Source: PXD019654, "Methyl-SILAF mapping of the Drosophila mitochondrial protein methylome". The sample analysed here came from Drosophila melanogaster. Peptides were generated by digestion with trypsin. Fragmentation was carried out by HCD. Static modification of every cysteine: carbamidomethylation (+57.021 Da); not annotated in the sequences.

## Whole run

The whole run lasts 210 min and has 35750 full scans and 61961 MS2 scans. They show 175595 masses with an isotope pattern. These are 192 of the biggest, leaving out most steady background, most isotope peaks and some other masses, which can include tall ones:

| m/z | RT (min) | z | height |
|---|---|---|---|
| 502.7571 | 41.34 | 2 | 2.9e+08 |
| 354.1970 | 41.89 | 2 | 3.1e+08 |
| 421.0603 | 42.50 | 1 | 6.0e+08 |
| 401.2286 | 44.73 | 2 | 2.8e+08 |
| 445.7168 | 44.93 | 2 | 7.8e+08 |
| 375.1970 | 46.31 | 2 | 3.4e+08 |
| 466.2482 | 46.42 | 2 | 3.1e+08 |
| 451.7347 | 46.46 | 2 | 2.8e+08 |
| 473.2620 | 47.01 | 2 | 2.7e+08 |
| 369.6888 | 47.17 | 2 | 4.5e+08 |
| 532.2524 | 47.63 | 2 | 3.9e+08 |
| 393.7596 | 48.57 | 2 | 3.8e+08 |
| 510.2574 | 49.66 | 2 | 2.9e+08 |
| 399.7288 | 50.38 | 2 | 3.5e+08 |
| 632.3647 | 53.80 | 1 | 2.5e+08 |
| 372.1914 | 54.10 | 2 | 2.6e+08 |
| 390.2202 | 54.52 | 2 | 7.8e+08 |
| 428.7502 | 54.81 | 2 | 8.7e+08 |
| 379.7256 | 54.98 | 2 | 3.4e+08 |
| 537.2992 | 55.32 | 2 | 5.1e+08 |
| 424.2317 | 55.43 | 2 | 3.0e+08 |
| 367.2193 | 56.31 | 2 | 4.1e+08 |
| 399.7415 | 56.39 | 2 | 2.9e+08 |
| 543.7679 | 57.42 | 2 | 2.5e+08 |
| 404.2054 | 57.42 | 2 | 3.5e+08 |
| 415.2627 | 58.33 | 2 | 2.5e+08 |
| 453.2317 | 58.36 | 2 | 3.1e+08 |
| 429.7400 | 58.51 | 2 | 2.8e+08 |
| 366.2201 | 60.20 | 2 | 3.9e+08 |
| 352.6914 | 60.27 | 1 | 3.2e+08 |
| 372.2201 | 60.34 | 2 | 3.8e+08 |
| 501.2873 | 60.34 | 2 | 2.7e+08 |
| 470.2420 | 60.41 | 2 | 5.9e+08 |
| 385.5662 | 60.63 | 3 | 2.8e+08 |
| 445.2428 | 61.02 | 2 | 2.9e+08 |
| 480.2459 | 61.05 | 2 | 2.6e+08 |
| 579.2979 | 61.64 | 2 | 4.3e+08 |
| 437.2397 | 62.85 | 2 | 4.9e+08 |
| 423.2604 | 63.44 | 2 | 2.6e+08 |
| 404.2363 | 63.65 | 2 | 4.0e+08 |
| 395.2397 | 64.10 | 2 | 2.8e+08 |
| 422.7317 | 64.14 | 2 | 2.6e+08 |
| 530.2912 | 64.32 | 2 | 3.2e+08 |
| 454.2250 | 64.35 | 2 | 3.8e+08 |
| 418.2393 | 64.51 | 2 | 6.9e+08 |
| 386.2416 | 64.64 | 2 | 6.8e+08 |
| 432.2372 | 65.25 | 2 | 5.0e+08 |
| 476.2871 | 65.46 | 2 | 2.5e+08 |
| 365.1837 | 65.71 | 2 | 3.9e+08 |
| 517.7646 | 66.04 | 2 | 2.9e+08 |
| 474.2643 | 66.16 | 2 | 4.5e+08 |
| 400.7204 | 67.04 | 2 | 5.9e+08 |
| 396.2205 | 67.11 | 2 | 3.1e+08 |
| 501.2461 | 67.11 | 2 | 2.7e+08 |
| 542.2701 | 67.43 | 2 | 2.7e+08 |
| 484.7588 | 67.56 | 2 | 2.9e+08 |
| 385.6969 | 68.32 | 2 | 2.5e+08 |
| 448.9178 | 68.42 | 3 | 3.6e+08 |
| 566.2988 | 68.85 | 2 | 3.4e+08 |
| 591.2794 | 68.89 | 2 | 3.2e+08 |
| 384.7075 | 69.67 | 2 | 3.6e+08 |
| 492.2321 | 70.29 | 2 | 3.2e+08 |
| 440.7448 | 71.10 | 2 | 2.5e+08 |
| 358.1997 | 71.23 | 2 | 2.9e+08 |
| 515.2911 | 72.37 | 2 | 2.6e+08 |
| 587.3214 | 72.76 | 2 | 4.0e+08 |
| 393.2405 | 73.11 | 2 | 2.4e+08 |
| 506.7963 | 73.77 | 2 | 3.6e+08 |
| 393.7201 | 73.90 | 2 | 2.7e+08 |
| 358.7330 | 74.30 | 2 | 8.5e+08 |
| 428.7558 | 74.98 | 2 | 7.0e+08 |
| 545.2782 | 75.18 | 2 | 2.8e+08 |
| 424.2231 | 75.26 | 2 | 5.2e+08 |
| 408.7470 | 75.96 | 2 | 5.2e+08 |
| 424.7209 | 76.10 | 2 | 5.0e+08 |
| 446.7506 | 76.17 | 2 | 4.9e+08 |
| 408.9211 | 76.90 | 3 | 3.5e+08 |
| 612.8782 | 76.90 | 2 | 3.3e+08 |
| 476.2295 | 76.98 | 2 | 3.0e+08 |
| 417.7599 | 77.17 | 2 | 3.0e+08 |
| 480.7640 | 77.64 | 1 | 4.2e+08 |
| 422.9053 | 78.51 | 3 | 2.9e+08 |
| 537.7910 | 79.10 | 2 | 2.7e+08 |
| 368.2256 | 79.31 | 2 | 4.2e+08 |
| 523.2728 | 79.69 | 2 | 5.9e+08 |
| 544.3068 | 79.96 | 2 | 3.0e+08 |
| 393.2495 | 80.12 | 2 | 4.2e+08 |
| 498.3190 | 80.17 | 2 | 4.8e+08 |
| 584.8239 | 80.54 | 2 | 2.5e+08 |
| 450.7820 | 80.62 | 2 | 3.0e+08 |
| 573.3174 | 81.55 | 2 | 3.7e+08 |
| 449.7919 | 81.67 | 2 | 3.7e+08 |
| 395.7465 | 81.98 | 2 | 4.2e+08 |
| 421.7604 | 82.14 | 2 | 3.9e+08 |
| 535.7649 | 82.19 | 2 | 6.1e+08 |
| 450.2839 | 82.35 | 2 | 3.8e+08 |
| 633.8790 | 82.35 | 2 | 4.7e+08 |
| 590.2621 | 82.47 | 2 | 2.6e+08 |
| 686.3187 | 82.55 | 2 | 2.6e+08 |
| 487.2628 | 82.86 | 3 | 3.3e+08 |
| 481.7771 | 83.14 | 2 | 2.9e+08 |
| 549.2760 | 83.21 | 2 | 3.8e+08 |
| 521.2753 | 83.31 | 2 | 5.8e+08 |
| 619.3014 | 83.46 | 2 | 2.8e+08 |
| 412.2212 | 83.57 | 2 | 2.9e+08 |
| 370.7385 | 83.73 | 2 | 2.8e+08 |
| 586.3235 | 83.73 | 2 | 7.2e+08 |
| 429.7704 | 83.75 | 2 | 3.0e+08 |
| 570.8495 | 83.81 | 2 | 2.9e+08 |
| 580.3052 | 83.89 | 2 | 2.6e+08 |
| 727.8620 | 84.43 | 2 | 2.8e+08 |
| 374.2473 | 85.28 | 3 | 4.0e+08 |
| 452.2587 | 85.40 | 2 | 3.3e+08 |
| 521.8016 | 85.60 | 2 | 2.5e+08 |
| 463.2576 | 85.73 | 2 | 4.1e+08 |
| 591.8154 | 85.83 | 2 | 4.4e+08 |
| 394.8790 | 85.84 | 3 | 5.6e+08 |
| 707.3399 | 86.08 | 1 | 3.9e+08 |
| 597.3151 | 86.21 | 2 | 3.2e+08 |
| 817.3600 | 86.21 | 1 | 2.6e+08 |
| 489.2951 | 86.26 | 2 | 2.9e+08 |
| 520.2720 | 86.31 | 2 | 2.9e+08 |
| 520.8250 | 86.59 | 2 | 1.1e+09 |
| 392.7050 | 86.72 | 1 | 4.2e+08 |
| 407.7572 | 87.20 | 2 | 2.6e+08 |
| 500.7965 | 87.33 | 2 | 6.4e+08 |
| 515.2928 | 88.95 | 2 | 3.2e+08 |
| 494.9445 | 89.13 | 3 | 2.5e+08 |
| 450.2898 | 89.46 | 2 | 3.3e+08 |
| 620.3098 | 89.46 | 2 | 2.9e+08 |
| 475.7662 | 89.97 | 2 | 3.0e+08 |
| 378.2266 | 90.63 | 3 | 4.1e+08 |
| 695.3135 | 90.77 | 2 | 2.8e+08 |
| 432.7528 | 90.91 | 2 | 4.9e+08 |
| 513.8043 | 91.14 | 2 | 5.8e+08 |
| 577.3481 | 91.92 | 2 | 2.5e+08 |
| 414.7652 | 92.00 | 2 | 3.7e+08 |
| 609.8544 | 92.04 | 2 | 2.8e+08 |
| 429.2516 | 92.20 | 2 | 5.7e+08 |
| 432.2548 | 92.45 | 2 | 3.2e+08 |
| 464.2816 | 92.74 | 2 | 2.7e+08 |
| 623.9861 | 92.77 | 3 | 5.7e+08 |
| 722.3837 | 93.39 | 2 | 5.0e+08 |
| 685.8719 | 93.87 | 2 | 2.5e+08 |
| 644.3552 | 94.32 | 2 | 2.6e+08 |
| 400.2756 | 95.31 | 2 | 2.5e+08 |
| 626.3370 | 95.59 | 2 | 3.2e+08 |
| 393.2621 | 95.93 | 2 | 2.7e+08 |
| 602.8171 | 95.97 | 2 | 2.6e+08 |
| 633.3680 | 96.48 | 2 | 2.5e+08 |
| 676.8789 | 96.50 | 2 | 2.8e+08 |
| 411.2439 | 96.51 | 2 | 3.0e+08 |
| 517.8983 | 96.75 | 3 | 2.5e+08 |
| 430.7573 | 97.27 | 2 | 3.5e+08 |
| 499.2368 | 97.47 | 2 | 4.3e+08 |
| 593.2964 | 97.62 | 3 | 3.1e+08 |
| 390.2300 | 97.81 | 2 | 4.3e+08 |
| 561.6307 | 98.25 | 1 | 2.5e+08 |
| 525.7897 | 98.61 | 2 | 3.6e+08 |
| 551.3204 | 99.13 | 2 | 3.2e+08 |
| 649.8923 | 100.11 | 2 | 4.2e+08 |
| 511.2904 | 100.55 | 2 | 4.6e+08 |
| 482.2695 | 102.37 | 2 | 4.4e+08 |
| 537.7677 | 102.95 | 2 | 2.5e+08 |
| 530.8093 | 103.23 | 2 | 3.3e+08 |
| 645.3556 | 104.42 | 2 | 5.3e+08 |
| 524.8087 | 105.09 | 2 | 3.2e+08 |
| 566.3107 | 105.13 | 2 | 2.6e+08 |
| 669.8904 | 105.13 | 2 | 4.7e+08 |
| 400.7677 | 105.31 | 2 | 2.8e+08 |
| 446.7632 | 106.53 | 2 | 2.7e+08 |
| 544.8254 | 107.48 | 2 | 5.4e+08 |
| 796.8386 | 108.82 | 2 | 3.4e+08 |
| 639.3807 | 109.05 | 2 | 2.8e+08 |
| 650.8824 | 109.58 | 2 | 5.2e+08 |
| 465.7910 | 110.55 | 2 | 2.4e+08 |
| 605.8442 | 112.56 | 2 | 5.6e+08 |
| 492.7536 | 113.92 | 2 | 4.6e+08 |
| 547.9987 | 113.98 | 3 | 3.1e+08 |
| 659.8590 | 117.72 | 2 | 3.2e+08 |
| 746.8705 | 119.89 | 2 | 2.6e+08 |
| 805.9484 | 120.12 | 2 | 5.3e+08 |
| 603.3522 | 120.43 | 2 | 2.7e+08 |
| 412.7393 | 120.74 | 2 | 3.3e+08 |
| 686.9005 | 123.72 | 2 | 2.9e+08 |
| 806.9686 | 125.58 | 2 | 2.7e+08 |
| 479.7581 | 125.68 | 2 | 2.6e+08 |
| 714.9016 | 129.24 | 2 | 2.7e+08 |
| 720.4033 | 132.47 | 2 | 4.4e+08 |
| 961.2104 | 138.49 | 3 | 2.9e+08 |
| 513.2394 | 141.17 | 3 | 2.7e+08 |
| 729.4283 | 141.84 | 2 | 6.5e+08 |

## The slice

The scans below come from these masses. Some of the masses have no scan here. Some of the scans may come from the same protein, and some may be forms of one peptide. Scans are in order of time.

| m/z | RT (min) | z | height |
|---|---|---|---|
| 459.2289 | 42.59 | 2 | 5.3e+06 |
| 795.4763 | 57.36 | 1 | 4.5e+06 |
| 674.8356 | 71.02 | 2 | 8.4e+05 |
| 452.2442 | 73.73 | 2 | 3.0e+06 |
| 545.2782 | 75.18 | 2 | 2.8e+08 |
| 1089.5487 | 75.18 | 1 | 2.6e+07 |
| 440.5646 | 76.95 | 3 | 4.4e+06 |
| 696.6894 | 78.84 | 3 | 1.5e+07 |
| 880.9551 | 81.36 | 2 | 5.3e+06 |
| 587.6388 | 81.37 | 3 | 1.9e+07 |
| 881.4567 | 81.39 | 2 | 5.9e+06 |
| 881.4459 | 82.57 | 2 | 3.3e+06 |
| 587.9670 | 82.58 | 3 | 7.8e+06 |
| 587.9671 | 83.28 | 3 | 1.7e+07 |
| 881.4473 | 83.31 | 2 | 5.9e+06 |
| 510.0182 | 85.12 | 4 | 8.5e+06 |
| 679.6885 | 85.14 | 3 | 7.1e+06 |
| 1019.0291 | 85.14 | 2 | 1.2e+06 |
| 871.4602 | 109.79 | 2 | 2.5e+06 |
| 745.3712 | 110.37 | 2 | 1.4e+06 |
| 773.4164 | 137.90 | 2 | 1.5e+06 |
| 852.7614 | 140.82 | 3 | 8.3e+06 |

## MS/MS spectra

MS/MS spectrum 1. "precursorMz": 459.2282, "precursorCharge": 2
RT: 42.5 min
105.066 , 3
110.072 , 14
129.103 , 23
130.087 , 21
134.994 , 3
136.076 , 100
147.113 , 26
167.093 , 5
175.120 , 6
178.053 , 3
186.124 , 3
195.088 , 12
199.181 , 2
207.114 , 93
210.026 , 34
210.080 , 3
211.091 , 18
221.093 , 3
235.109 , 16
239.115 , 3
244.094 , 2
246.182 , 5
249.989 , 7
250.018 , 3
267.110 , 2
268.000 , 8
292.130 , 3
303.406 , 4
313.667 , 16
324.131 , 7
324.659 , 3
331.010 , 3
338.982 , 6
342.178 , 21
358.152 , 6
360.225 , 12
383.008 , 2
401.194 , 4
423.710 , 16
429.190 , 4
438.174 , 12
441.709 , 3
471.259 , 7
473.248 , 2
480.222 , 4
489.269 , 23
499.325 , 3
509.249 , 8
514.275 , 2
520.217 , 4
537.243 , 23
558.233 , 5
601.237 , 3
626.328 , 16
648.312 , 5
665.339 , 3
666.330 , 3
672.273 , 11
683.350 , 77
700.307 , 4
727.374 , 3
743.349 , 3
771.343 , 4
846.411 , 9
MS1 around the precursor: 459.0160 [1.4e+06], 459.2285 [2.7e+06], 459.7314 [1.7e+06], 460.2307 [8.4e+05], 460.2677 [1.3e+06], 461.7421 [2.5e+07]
Labelled peaks:
ion	m/z
y1 +K	147.113
y2 +V	246.182
y3 +N	360.225
y4 +E	489.269
y5 +H	626.328
y5²⁺	313.667
y6 +G	683.350
y6²⁺	342.178
y7 +Y	846.411
y7²⁺	423.710
b2 +AY	235.109
b3 +G	292.130
b4 +H	429.190
b5 +E	558.233
b6 +N	672.273
b7 +V	771.343
y1-H2O	129.103
y1-NH3	130.087
y4-H2O	471.259
y6-H2O	665.339
a2	207.114
a4	401.194
a7	743.349
int(GH-CO)	167.093
int(GH)	195.088
int(YG)	221.093
int(HE-CO)	239.115
int(EN)	244.094
int(HE)	267.110
int(GHE)	324.131
int(YGH)	358.152
int(GHEN)	438.174
int(HENV)	480.222
imm H	110.072
imm Y	136.076
Call: AYGHENVK
Estimated confidence: firm, 99%
Protein: Voltage-dependent anion-selective channel (porin, Q94920)

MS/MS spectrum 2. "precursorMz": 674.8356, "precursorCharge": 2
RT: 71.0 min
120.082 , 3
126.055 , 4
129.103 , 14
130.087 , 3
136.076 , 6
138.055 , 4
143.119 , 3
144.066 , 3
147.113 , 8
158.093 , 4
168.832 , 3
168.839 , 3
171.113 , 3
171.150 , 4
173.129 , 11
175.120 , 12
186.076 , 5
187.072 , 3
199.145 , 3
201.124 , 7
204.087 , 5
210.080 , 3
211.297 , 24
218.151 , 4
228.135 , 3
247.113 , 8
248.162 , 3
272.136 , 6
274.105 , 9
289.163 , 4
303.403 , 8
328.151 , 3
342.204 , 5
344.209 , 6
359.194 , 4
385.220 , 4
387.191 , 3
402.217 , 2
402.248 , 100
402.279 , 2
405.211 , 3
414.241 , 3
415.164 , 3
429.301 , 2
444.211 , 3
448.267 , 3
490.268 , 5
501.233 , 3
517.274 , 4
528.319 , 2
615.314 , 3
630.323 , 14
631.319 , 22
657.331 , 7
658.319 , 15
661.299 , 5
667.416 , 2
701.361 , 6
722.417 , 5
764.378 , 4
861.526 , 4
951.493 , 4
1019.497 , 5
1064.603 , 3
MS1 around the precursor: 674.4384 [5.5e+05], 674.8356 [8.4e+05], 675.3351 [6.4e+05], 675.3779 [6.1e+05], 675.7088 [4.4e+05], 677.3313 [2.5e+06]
Labelled peaks:
ion	m/z
y1 +K	147.113
y4 +SGN	405.211
y6 +PQ	630.323
y7 +A	701.361
y10 +GNF	1019.497
y12²⁺ +LE	631.319
b2 +SL	201.124
b4 +EG	387.191
b5 +N	501.233
y1-H2O	129.103
y1-NH3	130.087
a2	173.129
a4	359.194
imm F	120.082
Call: SLEGNFAPQSGNK
Estimated confidence: firm, 99%
Protein: Voltage-dependent anion-selective channel (porin, Q94920)

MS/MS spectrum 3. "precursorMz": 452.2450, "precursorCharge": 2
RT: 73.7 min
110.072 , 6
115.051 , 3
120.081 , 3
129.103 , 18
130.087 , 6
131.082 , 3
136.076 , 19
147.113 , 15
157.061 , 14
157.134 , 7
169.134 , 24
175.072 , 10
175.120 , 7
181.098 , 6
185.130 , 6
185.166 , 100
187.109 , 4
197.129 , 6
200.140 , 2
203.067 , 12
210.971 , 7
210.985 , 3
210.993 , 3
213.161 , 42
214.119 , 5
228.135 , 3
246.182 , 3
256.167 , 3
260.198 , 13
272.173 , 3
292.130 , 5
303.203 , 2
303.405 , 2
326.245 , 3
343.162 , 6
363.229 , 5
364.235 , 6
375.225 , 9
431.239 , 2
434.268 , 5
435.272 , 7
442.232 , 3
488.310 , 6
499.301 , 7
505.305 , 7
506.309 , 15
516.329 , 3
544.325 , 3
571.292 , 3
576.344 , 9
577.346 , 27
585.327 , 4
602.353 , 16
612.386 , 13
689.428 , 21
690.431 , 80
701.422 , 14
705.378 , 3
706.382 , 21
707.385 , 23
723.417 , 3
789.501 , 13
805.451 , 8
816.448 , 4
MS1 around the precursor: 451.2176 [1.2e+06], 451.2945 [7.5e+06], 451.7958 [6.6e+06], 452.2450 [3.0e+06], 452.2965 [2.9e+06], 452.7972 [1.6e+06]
Labelled peaks:
ion	m/z
y1 +K	147.113
y2 +L	260.198
y3 +D	375.225
y4 +I	488.310
y5 +N	602.353
y6 +V	701.422
y7 +D	816.448
b2 +SD	203.067
y1-H2O	129.103
y1-NH3	130.087
y5-NH3	585.327
a2	175.072
Call: SDVNIDLK
Estimated confidence: firm, 99%
Protein: Voltage-dependent anion-selective channel (porin, Q94920)

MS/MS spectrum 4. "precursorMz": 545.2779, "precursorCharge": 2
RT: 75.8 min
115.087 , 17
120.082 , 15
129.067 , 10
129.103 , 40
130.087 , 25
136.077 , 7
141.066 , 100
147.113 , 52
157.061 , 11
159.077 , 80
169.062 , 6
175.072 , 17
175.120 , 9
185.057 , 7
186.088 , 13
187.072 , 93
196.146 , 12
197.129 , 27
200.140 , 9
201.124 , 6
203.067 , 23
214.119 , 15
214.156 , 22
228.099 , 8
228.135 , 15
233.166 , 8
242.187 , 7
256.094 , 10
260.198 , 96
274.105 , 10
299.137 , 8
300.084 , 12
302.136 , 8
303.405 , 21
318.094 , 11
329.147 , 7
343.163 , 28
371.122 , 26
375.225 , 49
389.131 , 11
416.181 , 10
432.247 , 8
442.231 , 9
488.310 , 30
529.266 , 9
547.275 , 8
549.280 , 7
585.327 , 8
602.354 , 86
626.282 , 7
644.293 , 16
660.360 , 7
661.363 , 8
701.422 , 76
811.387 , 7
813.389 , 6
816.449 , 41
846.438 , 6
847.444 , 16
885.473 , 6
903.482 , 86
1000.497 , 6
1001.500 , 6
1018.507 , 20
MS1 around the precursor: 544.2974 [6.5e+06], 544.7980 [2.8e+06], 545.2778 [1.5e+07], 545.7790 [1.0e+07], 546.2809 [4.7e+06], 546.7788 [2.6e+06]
Relative to scan 3, the neutral mass is about 186.07 Da heavier. Shared peaks include that scan's y1, y2, y3, y4, y5, y6 and y7. Shifted by that mass: scan 3's b2 to 389.131 (b4 here).
Labelled peaks:
ion	m/z
y1 +K	147.113
y2 +L	260.198
y3 +D	375.225
y4 +I	488.310
y5 +N	602.354
y6 +V	701.422
y7 +D	816.449
y8 +S	903.482
y9 +D	1018.507
b2 +AD	187.072
b3 +S	274.105
b4 +D	389.131
y1-H2O	129.103
y1-NH3	130.087
y2-H2O	242.187
y5-NH3	585.327
y8-H2O	885.473
y9-H2O	1000.497
b2-H2O	169.062
b3-H2O	256.094
b4-H2O	371.122
a2	159.077
int(DS-CO)	175.072
int(DS-H2O)	185.057
int(NI-CO)	200.140
int(DS)	203.067
int(VN)	214.119
int(NI)	228.135
int(DSD-H2O)	300.084
int(SDV)	302.136
int(DSD)	318.094
int(DVN)	329.147
int(NID)	343.163
int(SDVN)	416.181
int(DVNI)	442.231
y9-H2O+i	1001.500
Call: ADSDVNIDLK
Estimated confidence: firm, 99%
Protein: Voltage-dependent anion-selective channel (porin, Q94920)

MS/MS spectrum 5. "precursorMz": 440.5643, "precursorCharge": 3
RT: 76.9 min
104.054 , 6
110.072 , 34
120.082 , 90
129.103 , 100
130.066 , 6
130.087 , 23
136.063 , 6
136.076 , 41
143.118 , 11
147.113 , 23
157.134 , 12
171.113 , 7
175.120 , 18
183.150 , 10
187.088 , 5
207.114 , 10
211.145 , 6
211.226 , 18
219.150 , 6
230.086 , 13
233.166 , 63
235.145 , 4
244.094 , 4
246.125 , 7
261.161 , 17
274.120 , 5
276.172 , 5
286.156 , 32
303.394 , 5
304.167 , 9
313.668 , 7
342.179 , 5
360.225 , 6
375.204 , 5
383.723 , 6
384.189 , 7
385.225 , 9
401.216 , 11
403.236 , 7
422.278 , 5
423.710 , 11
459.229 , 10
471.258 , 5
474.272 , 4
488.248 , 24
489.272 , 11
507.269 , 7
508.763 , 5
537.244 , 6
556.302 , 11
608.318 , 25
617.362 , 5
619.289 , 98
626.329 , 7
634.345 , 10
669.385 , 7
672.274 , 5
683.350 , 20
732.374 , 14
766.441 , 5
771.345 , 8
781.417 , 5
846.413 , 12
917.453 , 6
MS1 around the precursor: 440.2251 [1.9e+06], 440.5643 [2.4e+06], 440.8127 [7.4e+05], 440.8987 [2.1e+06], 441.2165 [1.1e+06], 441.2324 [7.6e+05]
Relative to scan 1, the neutral mass is about 402.23 Da heavier. The peaks in common include scan 1's y3, y4, y5, y5²⁺, y6, y6²⁺, y7 and y7²⁺.
Labelled peaks:
ion	m/z
y1 +K	147.113
y3 +NV	360.225
y4 +E	489.272
y5 +H	626.329
y5²⁺	313.668
y6 +G	683.350
y6²⁺	342.179
y7 +Y	846.413
y7²⁺	423.710
y8 +A	917.453
y8²⁺	459.229
y9²⁺ +V	508.763
b2 +[+27.9949]-FK	304.167
b3 +V	403.236
b4 +A	474.272
y1-H2O	129.103
y1-NH3	130.087
y4-H2O	471.258
y5-H2O	608.318
b2-H2O	286.156
b3-H2O	385.225
a2	276.172
int(VA-CO)	143.118
int(VA)	171.113
int(EN)	244.094
imm H	110.072
imm F	120.082
imm Y	136.076
Call: [+27.9949]-FKVAYGHENVK
Estimated confidence: good, 90%
Protein: Voltage-dependent anion-selective channel (porin, Q94920)

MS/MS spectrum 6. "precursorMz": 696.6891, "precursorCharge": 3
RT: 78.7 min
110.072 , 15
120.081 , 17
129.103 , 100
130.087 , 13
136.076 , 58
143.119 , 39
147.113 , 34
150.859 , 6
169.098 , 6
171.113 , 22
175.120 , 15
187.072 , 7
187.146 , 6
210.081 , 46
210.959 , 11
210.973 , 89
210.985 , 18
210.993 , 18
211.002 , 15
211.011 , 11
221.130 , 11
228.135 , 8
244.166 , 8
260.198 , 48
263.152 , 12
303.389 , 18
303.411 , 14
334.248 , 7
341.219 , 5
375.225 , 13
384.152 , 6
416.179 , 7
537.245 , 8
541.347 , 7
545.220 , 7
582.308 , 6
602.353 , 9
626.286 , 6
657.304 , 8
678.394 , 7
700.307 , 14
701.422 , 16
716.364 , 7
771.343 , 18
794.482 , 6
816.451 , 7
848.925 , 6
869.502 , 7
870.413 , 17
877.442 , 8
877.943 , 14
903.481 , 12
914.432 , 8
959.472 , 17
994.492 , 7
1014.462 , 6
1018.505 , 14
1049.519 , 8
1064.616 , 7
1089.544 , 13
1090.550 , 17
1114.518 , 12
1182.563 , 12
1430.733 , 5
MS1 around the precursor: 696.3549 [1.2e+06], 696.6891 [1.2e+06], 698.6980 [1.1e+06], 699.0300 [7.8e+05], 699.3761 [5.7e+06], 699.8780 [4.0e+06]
Labelled peaks:
ion	m/z
y1 +K	147.113
y2 +L	260.198
y3 +D	375.225
y5 +NI	602.353
y6 +V	701.422
y7 +D	816.451
y8 +S	903.481
y9 +D	1018.505
y10 +A	1089.544
y15²⁺	848.925
y16²⁺ +G	877.442
y18²⁺ +AY	994.492
b2 +VA	171.113
b6	657.304
b7 +N	771.343
b8 +V	870.413
b17²⁺	914.432
y1-H2O	129.103
y1-NH3	130.087
a2	143.119
int(SDVN)	416.179
imm H	110.072
imm Y	136.076
y16²⁺+i	877.943
y10+i	1090.550
Call: VAYGHENVKADSDVNIDLK with an M+1 precursor
Estimated confidence: firm, 99%
Protein: Voltage-dependent anion-selective channel (porin, Q94920)

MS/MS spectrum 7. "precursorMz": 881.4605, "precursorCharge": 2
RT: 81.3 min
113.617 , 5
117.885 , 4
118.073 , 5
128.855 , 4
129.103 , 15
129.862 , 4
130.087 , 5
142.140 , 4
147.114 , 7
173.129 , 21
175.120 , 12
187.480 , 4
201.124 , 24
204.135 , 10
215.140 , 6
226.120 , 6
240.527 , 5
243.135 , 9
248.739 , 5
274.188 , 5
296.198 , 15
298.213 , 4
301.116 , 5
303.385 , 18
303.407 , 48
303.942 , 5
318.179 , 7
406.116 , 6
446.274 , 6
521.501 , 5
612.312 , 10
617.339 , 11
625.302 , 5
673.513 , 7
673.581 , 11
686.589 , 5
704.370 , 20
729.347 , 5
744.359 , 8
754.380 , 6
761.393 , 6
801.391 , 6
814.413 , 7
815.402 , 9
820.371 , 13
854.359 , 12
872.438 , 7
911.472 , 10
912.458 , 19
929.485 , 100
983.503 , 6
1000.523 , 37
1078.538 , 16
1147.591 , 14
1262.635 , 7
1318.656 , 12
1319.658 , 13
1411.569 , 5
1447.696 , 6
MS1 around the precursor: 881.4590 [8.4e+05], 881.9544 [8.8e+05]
Labelled peaks:
ion	m/z
y1 +K	147.114
y2 +G	204.135
y3 +N	318.179
y4 +K	446.274
y6 +GN	617.339
y7 +S	704.370
y10 +APQ	1000.523
y11 +F	1147.591
y13 +GN	1318.656
y14 +E	1447.696
b2 +LS	201.124
b7	761.393
b9 +AP	929.485
y1-H2O	129.103
y1-NH3	130.087
y10-NH3	983.503
b3-H2O	296.198
b7-NH3	744.359
b8-H2O	814.413
b8-NH3	815.402
b9-H2O	911.472
b9-NH3	912.458
a2	173.129
prec-NH3²⁺	872.438
int(LE-CO)	215.140
int(PQ)	226.120
int(LE)	243.135
int(EGN)	301.116
int(PQSGNK)	612.312
y13+i	1319.658
Call: LSLEGNFAPQSGNKNGK with an M+1 precursor
Estimated confidence: firm, 99%
Protein: Voltage-dependent anion-selective channel (porin, Q94920)

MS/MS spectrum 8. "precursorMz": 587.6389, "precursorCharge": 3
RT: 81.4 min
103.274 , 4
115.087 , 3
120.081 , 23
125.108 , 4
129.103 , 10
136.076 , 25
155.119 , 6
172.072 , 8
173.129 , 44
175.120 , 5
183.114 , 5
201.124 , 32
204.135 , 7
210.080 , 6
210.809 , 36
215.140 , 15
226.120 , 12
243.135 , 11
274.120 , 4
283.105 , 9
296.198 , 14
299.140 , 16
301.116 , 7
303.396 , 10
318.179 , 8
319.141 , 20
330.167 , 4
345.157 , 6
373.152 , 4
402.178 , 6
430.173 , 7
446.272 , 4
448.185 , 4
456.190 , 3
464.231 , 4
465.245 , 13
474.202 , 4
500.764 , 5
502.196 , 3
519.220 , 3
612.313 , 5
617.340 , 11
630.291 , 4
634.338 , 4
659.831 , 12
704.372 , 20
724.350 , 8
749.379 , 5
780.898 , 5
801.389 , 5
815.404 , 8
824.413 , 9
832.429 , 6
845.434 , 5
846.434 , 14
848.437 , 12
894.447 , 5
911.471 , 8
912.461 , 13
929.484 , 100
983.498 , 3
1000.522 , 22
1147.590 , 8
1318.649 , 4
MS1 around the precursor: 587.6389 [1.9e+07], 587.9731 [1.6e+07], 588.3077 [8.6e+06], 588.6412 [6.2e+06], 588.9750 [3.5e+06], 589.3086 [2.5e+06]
Labelled peaks:
ion	m/z
y2 +GK	204.135
y3 +N	318.179
y4 +K	446.272
y6 +GN	617.340
y7 +S	704.372
y9²⁺ +PQ	465.245
y10 +A	1000.522
y10²⁺	500.764
y11 +F	1147.590
y13 +GN	1318.649
y13²⁺	659.831
y14²⁺ +E	724.350
y15²⁺ +L	780.898
y16²⁺ +S	824.413
b2 +LS	201.124
b8	832.429
b9 +P	929.484
y1-H2O	129.103
y10-NH3	983.498
b2-H2O	183.114
b3-H2O	296.198
b8-NH3	815.404
b9-H2O	911.471
a2	173.129
int(GN)	172.072
int(LE-CO)	215.140
int(PQ)	226.120
int(LE)	243.135
int(EGN-H2O)	283.105
int(EGN)	301.116
int(GNF)	319.141
int(SLE)	330.167
int(EGNF)	448.185
int(PQSGNK)	612.313
imm F	120.081
Call: LSLEGNFAPQSGNKNGK
Estimated confidence: firm, 99%
Protein: Voltage-dependent anion-selective channel (porin, Q94920)

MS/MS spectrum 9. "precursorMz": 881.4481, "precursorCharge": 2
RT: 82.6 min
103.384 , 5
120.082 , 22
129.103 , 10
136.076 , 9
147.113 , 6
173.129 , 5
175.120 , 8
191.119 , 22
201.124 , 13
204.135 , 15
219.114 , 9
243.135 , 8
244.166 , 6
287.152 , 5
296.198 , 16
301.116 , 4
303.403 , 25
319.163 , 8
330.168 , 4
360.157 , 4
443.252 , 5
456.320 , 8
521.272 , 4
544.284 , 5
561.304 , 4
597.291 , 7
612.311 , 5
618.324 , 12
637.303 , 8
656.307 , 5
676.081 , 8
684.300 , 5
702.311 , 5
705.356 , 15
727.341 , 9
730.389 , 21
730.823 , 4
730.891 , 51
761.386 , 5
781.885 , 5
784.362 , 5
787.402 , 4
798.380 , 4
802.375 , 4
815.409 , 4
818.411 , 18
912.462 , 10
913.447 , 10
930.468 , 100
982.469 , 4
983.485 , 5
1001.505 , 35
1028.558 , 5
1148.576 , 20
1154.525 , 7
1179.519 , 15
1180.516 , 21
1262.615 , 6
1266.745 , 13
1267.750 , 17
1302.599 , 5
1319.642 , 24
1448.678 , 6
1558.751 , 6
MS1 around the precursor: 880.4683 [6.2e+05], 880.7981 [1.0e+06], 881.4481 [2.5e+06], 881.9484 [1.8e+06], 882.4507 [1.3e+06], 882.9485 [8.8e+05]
Relative to scan 8, this peptide measures about 0.99 Da heavier. Shared peaks include scan 8's b2 and y2. Shifted by that mass: that scan's y3 to 319.163, y6 to 618.324, y7 to 705.356, y10 to 1001.505, y11 to 1148.576.
Labelled peaks:
ion	m/z
y1 +K	147.113
y2 +G	204.135
y3 +N[+0.9840]	319.163
y5 +NK	561.304
y6 +G	618.324
y7 +S	705.356
y9 +PQ	930.468
y10 +A	1001.505
y11 +F	1148.576
y12 +N	1262.615
y13 +G	1319.642
y14 +E	1448.678
b2 +LS	201.124
b4 +LE	443.252
b7 +GNF	761.386
b15	1558.751
y1-H2O	129.103
y9-NH3	913.447
b3-H2O	296.198
b6-NH3	597.291
a2	173.129
int(FA-CO)	191.119
int(FA)	219.114
int(LE)	243.135
int(EGN)	301.116
int(SLE)	330.168
int(PQSGNK)	612.311
imm F	120.082
Call: LSLEGNFAPQSGNKN[+0.9840]GK
Estimated confidence: firm, 99%
Protein: Voltage-dependent anion-selective channel (porin, Q94920)

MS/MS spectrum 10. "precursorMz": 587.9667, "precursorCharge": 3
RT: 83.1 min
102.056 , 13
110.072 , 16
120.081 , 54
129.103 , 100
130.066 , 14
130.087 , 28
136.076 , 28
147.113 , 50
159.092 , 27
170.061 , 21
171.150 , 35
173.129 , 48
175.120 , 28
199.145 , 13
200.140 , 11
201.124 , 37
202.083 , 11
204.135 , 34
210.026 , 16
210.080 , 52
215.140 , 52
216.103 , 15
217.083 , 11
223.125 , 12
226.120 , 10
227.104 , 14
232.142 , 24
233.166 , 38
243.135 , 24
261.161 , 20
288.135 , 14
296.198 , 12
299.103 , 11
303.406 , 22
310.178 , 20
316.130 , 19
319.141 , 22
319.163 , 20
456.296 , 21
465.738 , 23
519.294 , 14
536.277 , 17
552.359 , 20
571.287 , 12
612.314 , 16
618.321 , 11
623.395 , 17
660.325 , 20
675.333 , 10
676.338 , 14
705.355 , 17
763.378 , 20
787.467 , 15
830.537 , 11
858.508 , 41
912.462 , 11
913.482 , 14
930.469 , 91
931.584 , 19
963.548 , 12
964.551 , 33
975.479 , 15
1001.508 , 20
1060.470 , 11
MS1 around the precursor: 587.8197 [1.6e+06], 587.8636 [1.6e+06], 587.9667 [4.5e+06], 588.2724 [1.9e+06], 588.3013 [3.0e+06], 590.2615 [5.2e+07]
The same neutral mass as scan 9, at another charge and at about the same time. Shared peaks include scan 9's b2, y1, y2, y3, y6, y7, y9 and y10.
Labelled peaks:
ion	m/z
y1 +K	147.113
y2 +G	204.135
y3 +N[+0.9840]	319.163
y6 +GNK	618.321
y7 +S	705.355
y9 +PQ	930.469
y9²⁺	465.738
y10 +A	1001.508
y13²⁺ +GNF	660.325
b2 +LS	201.124
y1-H2O	129.103
y1-NH3	130.087
b3-H2O	296.198
a2	173.129
int(GNF)	319.141
int(PQSGNK)	612.314
imm E	102.056
imm F	120.081
Call: LSLEGNFAPQSGNKN[+0.9840]GK
Estimated confidence: firm, 98%
Protein: Voltage-dependent anion-selective channel (porin, Q94920)

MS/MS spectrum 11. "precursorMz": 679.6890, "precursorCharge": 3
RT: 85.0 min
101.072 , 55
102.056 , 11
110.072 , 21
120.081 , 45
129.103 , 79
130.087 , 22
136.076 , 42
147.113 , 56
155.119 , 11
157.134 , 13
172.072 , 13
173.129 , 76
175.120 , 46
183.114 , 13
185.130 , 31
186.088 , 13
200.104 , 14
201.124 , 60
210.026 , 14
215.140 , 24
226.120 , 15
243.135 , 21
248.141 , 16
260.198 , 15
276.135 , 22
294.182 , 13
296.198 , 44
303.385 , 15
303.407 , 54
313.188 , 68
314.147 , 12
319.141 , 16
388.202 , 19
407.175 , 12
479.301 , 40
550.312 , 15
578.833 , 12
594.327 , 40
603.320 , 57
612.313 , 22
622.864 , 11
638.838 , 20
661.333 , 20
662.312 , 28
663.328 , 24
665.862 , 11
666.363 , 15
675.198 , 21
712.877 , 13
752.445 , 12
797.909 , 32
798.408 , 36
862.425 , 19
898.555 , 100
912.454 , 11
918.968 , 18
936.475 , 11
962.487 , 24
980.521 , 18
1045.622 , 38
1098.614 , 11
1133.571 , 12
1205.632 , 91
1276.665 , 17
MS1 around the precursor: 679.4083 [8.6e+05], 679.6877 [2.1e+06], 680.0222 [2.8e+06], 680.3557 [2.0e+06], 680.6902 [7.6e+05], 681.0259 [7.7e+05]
Against scan 9, the neutral mass is about 275.16 Da heavier. Shared peaks include scan 9's b2 and y1. Shifted by that mass: that scan's y2 to 479.301 (y4 here), y3 to 594.327 (y5 here), y7 to 980.521 (y9 here), y9 to 1205.632 (y11 here), y10 to 1276.665 (y12 here).
Labelled peaks:
ion	m/z
y1 +K	147.113
y2 +F	294.182
y4 +GK	479.301
y5 +N[+0.9840]	594.327
y9	980.521
y11 +PQ	1205.632
y11²⁺	603.320
y12 +A	1276.665
y12²⁺	638.838
y15²⁺ +GNF	797.909
y16²⁺ +E	862.425
y17²⁺ +L	918.968
y18²⁺ +S	962.487
b2 +LS	201.124
y1-H2O	129.103
y1-NH3	130.087
b2-H2O	183.114
b3-H2O	296.198
b9-NH3	912.454
a2	173.129
int(GNF)	319.141
int(PQSGNK)	612.313
imm Q	101.072
imm E	102.056
imm F	120.081
y15²⁺+i	798.408
Call: LSLEGNFAPQSGNKN[+0.9840]GKFK
Estimated confidence: firm, 98%
Protein: Voltage-dependent anion-selective channel (porin, Q94920)

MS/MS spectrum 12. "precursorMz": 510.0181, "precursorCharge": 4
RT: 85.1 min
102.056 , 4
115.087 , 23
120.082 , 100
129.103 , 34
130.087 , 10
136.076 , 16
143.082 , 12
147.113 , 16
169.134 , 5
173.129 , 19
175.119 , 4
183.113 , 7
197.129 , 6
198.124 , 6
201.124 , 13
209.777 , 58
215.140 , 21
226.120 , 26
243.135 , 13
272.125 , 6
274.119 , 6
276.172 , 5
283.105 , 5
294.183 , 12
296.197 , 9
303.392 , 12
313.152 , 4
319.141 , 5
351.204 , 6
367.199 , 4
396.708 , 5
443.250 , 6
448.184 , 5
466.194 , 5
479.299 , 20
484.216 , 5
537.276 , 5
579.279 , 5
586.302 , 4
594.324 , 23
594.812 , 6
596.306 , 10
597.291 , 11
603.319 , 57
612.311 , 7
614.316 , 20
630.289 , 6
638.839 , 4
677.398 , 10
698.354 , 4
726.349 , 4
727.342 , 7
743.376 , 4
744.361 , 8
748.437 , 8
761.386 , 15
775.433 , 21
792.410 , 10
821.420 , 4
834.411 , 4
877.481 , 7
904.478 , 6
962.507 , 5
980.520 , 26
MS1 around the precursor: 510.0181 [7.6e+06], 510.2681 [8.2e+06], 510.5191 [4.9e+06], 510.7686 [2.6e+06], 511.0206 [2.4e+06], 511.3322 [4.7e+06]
Same neutral mass as scan 11, at another charge and at about the same time. The peaks in common include scan 11's b2, y1, y2, y4, y5, y9, y11²⁺ and y12²⁺.
Labelled peaks:
ion	m/z
y1 +K	147.113
y2 +F	294.183
y4 +GK	479.299
y5 +N[+0.9840]	594.324
y9	980.520
y11²⁺ +PQ	603.319
y12²⁺ +A	638.839
b2 +LS	201.124
b4 +LE	443.250
b6 +GN	614.316
b7 +F	761.386
y1-H2O	129.103
y1-NH3	130.087
y2-H2O	276.172
y9-H2O	962.507
y11-NH3²⁺	594.812
b2-H2O	183.113
b3-H2O	296.197
b6-H2O	596.306
b6-NH3	597.291
b7-H2O	743.376
b7-NH3	744.361
a2	173.129
int(PQ-CO)	198.124
int(LE-CO)	215.140
int(PQ)	226.120
int(LE)	243.135
int(PQS)	313.152
int(GNF)	319.141
int(EGNF)	448.184
int(PQSGN)	484.216
int(PQSGNK)	612.311
imm E	102.056
imm F	120.082
Call: LSLEGNFAPQSGNKN[+0.9840]GKFK
Estimated confidence: firm, 98%
Protein: Voltage-dependent anion-selective channel (porin, Q94920)

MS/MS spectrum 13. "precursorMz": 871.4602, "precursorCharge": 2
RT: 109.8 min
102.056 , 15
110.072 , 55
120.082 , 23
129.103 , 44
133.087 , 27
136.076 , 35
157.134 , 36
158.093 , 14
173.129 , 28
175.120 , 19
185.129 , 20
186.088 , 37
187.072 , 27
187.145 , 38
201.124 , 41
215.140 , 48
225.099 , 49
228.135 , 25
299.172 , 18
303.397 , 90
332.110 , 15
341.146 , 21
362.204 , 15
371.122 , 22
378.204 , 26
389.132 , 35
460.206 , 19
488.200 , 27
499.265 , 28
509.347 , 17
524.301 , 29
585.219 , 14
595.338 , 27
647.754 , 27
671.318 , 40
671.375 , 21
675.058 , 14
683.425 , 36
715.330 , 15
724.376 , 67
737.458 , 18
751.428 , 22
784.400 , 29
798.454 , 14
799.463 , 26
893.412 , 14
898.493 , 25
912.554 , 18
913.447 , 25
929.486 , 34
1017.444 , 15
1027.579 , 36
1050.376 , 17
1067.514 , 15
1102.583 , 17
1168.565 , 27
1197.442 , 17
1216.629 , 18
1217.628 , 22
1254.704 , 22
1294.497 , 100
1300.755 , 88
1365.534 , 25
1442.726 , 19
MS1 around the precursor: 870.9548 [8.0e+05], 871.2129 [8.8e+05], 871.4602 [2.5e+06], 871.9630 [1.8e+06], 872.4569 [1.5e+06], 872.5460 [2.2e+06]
Against scan 4, the neutral mass is about 652.36 Da heavier. Recurring here: that scan's b2 and b4. Shifted by that mass: that scan's y1 to 799.463 (y8 here), y2 to 912.554 (y9 here), y3 to 1027.579 (y10 here), y5 to 1254.704 (y12 here).
Labelled peaks:
ion	m/z
y7	671.375
y8 +K	799.463
y9 +L	912.554
y10 +D	1027.579
y12 +NI	1254.704
b2 +AD	187.072
b4 +SD	389.132
b5 +V	488.200
b7 +NI	715.330
b4-H2O	371.122
b6-NH3	585.219
a5	460.206
Call: ADSDVNIDLKGPLINAS
Estimated confidence: good, 90%
Protein: Voltage-dependent anion-selective channel (porin, Q94920)

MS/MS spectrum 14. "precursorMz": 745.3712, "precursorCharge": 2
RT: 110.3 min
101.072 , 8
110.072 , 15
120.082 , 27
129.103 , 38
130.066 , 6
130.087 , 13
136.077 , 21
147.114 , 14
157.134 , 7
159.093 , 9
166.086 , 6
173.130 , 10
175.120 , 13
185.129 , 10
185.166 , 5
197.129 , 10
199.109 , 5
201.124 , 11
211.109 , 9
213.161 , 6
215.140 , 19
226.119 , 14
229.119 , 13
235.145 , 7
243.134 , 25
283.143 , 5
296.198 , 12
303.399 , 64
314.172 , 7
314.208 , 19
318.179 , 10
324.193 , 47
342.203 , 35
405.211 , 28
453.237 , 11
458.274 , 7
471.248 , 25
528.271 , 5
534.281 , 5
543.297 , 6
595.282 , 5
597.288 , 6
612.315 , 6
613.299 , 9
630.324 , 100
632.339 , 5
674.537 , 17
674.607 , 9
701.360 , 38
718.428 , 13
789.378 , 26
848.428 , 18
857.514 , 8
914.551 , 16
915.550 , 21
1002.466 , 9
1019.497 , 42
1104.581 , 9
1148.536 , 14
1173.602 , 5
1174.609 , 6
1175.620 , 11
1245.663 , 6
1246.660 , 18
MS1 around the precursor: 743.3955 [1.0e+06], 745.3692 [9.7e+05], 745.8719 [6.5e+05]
Compared with scan 2, this peptide measures about 141.07 Da heavier. Shared peaks include that scan's y1, y4, y6, y7 and y10. Moved by the same mass: scan 2's b2 to 342.203 (b3 here), b4 to 528.271 (b5 here).
Labelled peaks:
ion	m/z
y1 +K	147.114
y3 +GN	318.179
y4 +S	405.211
y6 +PQ	630.324
y7 +A	701.360
y8 +F	848.428
y10 +GN	1019.497
y11 +E	1148.536
b2 +[+27.9949]-LS	229.119
b3 +L	342.203
b4 +E	471.248
b5 +G	528.271
b7 +NF	789.378
y1-H2O	129.103
y1-NH3	130.087
y6-H2O	612.315
y6-NH3	613.299
y10-NH3	1002.466
b2-H2O	211.109
b3-H2O	324.193
b4-H2O	453.237
a2	201.124
a3	314.208
int(LE-CO)	215.140
int(PQ)	226.119
int(LE)	243.134
imm Q	101.072
imm F	120.082
Call: [+27.9949]-LSLEGNFAPQSGNK
Estimated confidence: good, 85%
Protein: Voltage-dependent anion-selective channel (porin, Q94920)

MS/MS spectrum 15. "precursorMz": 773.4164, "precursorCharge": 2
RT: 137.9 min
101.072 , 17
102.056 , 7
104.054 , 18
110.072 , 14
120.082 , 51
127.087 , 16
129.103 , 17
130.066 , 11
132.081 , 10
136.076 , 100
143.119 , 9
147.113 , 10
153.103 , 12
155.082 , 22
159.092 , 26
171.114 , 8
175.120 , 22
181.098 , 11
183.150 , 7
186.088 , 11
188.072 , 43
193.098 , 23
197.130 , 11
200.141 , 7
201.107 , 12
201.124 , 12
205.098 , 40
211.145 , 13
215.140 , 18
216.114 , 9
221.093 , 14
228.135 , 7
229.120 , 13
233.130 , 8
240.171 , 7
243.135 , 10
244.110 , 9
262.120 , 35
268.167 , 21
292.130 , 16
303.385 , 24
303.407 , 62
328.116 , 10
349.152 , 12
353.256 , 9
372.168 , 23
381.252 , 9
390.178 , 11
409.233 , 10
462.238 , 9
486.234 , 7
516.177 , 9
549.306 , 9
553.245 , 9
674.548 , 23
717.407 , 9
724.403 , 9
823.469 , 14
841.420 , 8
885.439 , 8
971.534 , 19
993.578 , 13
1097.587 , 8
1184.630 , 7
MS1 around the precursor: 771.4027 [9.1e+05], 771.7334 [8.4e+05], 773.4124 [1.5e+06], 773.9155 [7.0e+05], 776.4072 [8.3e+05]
Labelled peaks:
ion	m/z
y1 +W	205.098
y2 +G	262.120
y3 +Q	390.178
y4 +Y	553.245
b2 +GP	155.082
b3 +L	268.167
b4 +I	381.252
b8	724.403
b9 +V	823.469
b11 +LG	993.578
y2-H2O	244.110
y3-H2O	372.168
b6-NH3	549.306
a2	127.087
a3	240.171
a4	353.256
int(GYQ)	349.152
int(LGYQ)	462.238
imm Q	101.072
imm Y	136.076
imm W	159.092
Call: GPLINASAVLGYQGW
Estimated confidence: good, 90%
Protein: Voltage-dependent anion-selective channel (porin, Q94920)

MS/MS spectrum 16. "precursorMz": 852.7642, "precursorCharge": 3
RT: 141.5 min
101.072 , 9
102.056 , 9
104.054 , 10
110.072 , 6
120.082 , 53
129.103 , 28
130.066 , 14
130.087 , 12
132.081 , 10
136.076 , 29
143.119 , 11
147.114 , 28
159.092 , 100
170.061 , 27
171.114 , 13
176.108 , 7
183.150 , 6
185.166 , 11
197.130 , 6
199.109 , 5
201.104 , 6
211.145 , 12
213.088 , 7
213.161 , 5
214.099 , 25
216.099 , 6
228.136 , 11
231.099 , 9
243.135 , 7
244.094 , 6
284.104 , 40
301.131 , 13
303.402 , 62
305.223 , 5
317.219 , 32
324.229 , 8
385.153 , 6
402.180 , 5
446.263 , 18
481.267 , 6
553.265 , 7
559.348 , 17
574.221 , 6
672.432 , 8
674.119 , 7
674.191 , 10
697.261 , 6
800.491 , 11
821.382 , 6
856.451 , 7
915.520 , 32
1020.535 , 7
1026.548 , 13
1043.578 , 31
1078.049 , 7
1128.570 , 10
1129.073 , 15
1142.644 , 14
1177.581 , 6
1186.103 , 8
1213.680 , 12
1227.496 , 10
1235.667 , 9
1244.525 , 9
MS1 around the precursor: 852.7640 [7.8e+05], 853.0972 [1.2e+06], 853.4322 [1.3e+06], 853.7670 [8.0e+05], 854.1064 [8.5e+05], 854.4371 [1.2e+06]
Labelled peaks:
ion	m/z
y1 +K	147.114
y3 +GL	317.219
y4 +E	446.263
y5 +L	559.348
y6 +L	672.432
y7 +Q	800.491
y8 +D	915.520
y9 +Q	1043.578
y10 +V	1142.644
y11 +A	1213.680
y15²⁺	856.451
y18²⁺ +NTL	1020.535
y19²⁺ +D	1078.049
y20²⁺ +T	1128.570
b2 +WN	301.131
b3 +T	402.180
b10	1244.525
y1-H2O	129.103
y1-NH3	130.087
y9-NH3	1026.548
b2-NH3	284.104
b3-NH3	385.153
b10-NH3	1227.496
int(VA-CO)	143.119
int(VA)	171.114
int(NT)	216.099
int(VQ)	228.136
int(LE)	243.135
int(QD)	244.094
imm Q	101.072
imm E	102.056
imm F	120.082
imm W	159.092
y20²⁺+i	1129.073
Call: WNTDNTLFTEVAVQDQLLEGLK plus a sodium ion in place of a proton (+21.982 Da), site not determined
Estimated confidence: good, 90%
Protein: Voltage-dependent anion-selective channel (porin, Q94920)

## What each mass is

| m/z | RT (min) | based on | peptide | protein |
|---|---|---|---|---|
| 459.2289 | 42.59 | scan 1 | AYGHENVK | porin |
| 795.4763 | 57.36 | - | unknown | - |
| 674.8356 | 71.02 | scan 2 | SLEGNFAPQSGNK | porin |
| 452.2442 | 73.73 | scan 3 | SDVNIDLK | porin |
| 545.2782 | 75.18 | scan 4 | ADSDVNIDLK | porin |
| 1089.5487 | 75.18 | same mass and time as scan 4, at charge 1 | ADSDVNIDLK | porin |
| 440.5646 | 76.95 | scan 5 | [+27.9949]-FKVAYGHENVK | porin |
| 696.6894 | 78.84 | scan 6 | VAYGHENVKADSDVNIDLK with an M+1 precursor | porin |
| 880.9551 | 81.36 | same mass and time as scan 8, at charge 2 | LSLEGNFAPQSGNKNGK | porin |
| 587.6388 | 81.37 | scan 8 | LSLEGNFAPQSGNKNGK | porin |
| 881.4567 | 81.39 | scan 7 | LSLEGNFAPQSGNKNGK with an M+1 precursor | porin |
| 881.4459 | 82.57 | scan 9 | LSLEGNFAPQSGNKN[+0.9840]GK | porin |
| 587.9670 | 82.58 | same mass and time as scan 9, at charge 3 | LSLEGNFAPQSGNKN[+0.9840]GK | porin |
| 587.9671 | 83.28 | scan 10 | LSLEGNFAPQSGNKN[+0.9840]GK | porin |
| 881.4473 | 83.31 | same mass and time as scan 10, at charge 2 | LSLEGNFAPQSGNKN[+0.9840]GK | porin |
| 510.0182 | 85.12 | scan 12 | LSLEGNFAPQSGNKN[+0.9840]GKFK | porin |
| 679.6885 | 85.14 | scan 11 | LSLEGNFAPQSGNKN[+0.9840]GKFK | porin |
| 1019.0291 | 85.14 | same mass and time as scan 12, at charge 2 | LSLEGNFAPQSGNKN[+0.9840]GKFK | porin |
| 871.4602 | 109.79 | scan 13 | ADSDVNIDLKGPLINAS | porin |
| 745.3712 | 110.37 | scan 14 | [+27.9949]-LSLEGNFAPQSGNK | porin |
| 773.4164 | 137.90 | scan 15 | GPLINASAVLGYQGW | porin |
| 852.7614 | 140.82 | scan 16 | WNTDNTLFTEVAVQDQLLEGLK + a sodium ion in place of a proton (+21.982 Da) (site open) | porin |

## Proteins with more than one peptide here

- Scans 1, 2, 3, 4, 5, 6, 7, 8, 9, 10, 11, 12, 13, 14, 15 and 16: 12 peptides of Voltage-dependent anion-selective channel (porin, Q94920). These scans cover residues 74-148 of its 282 residues.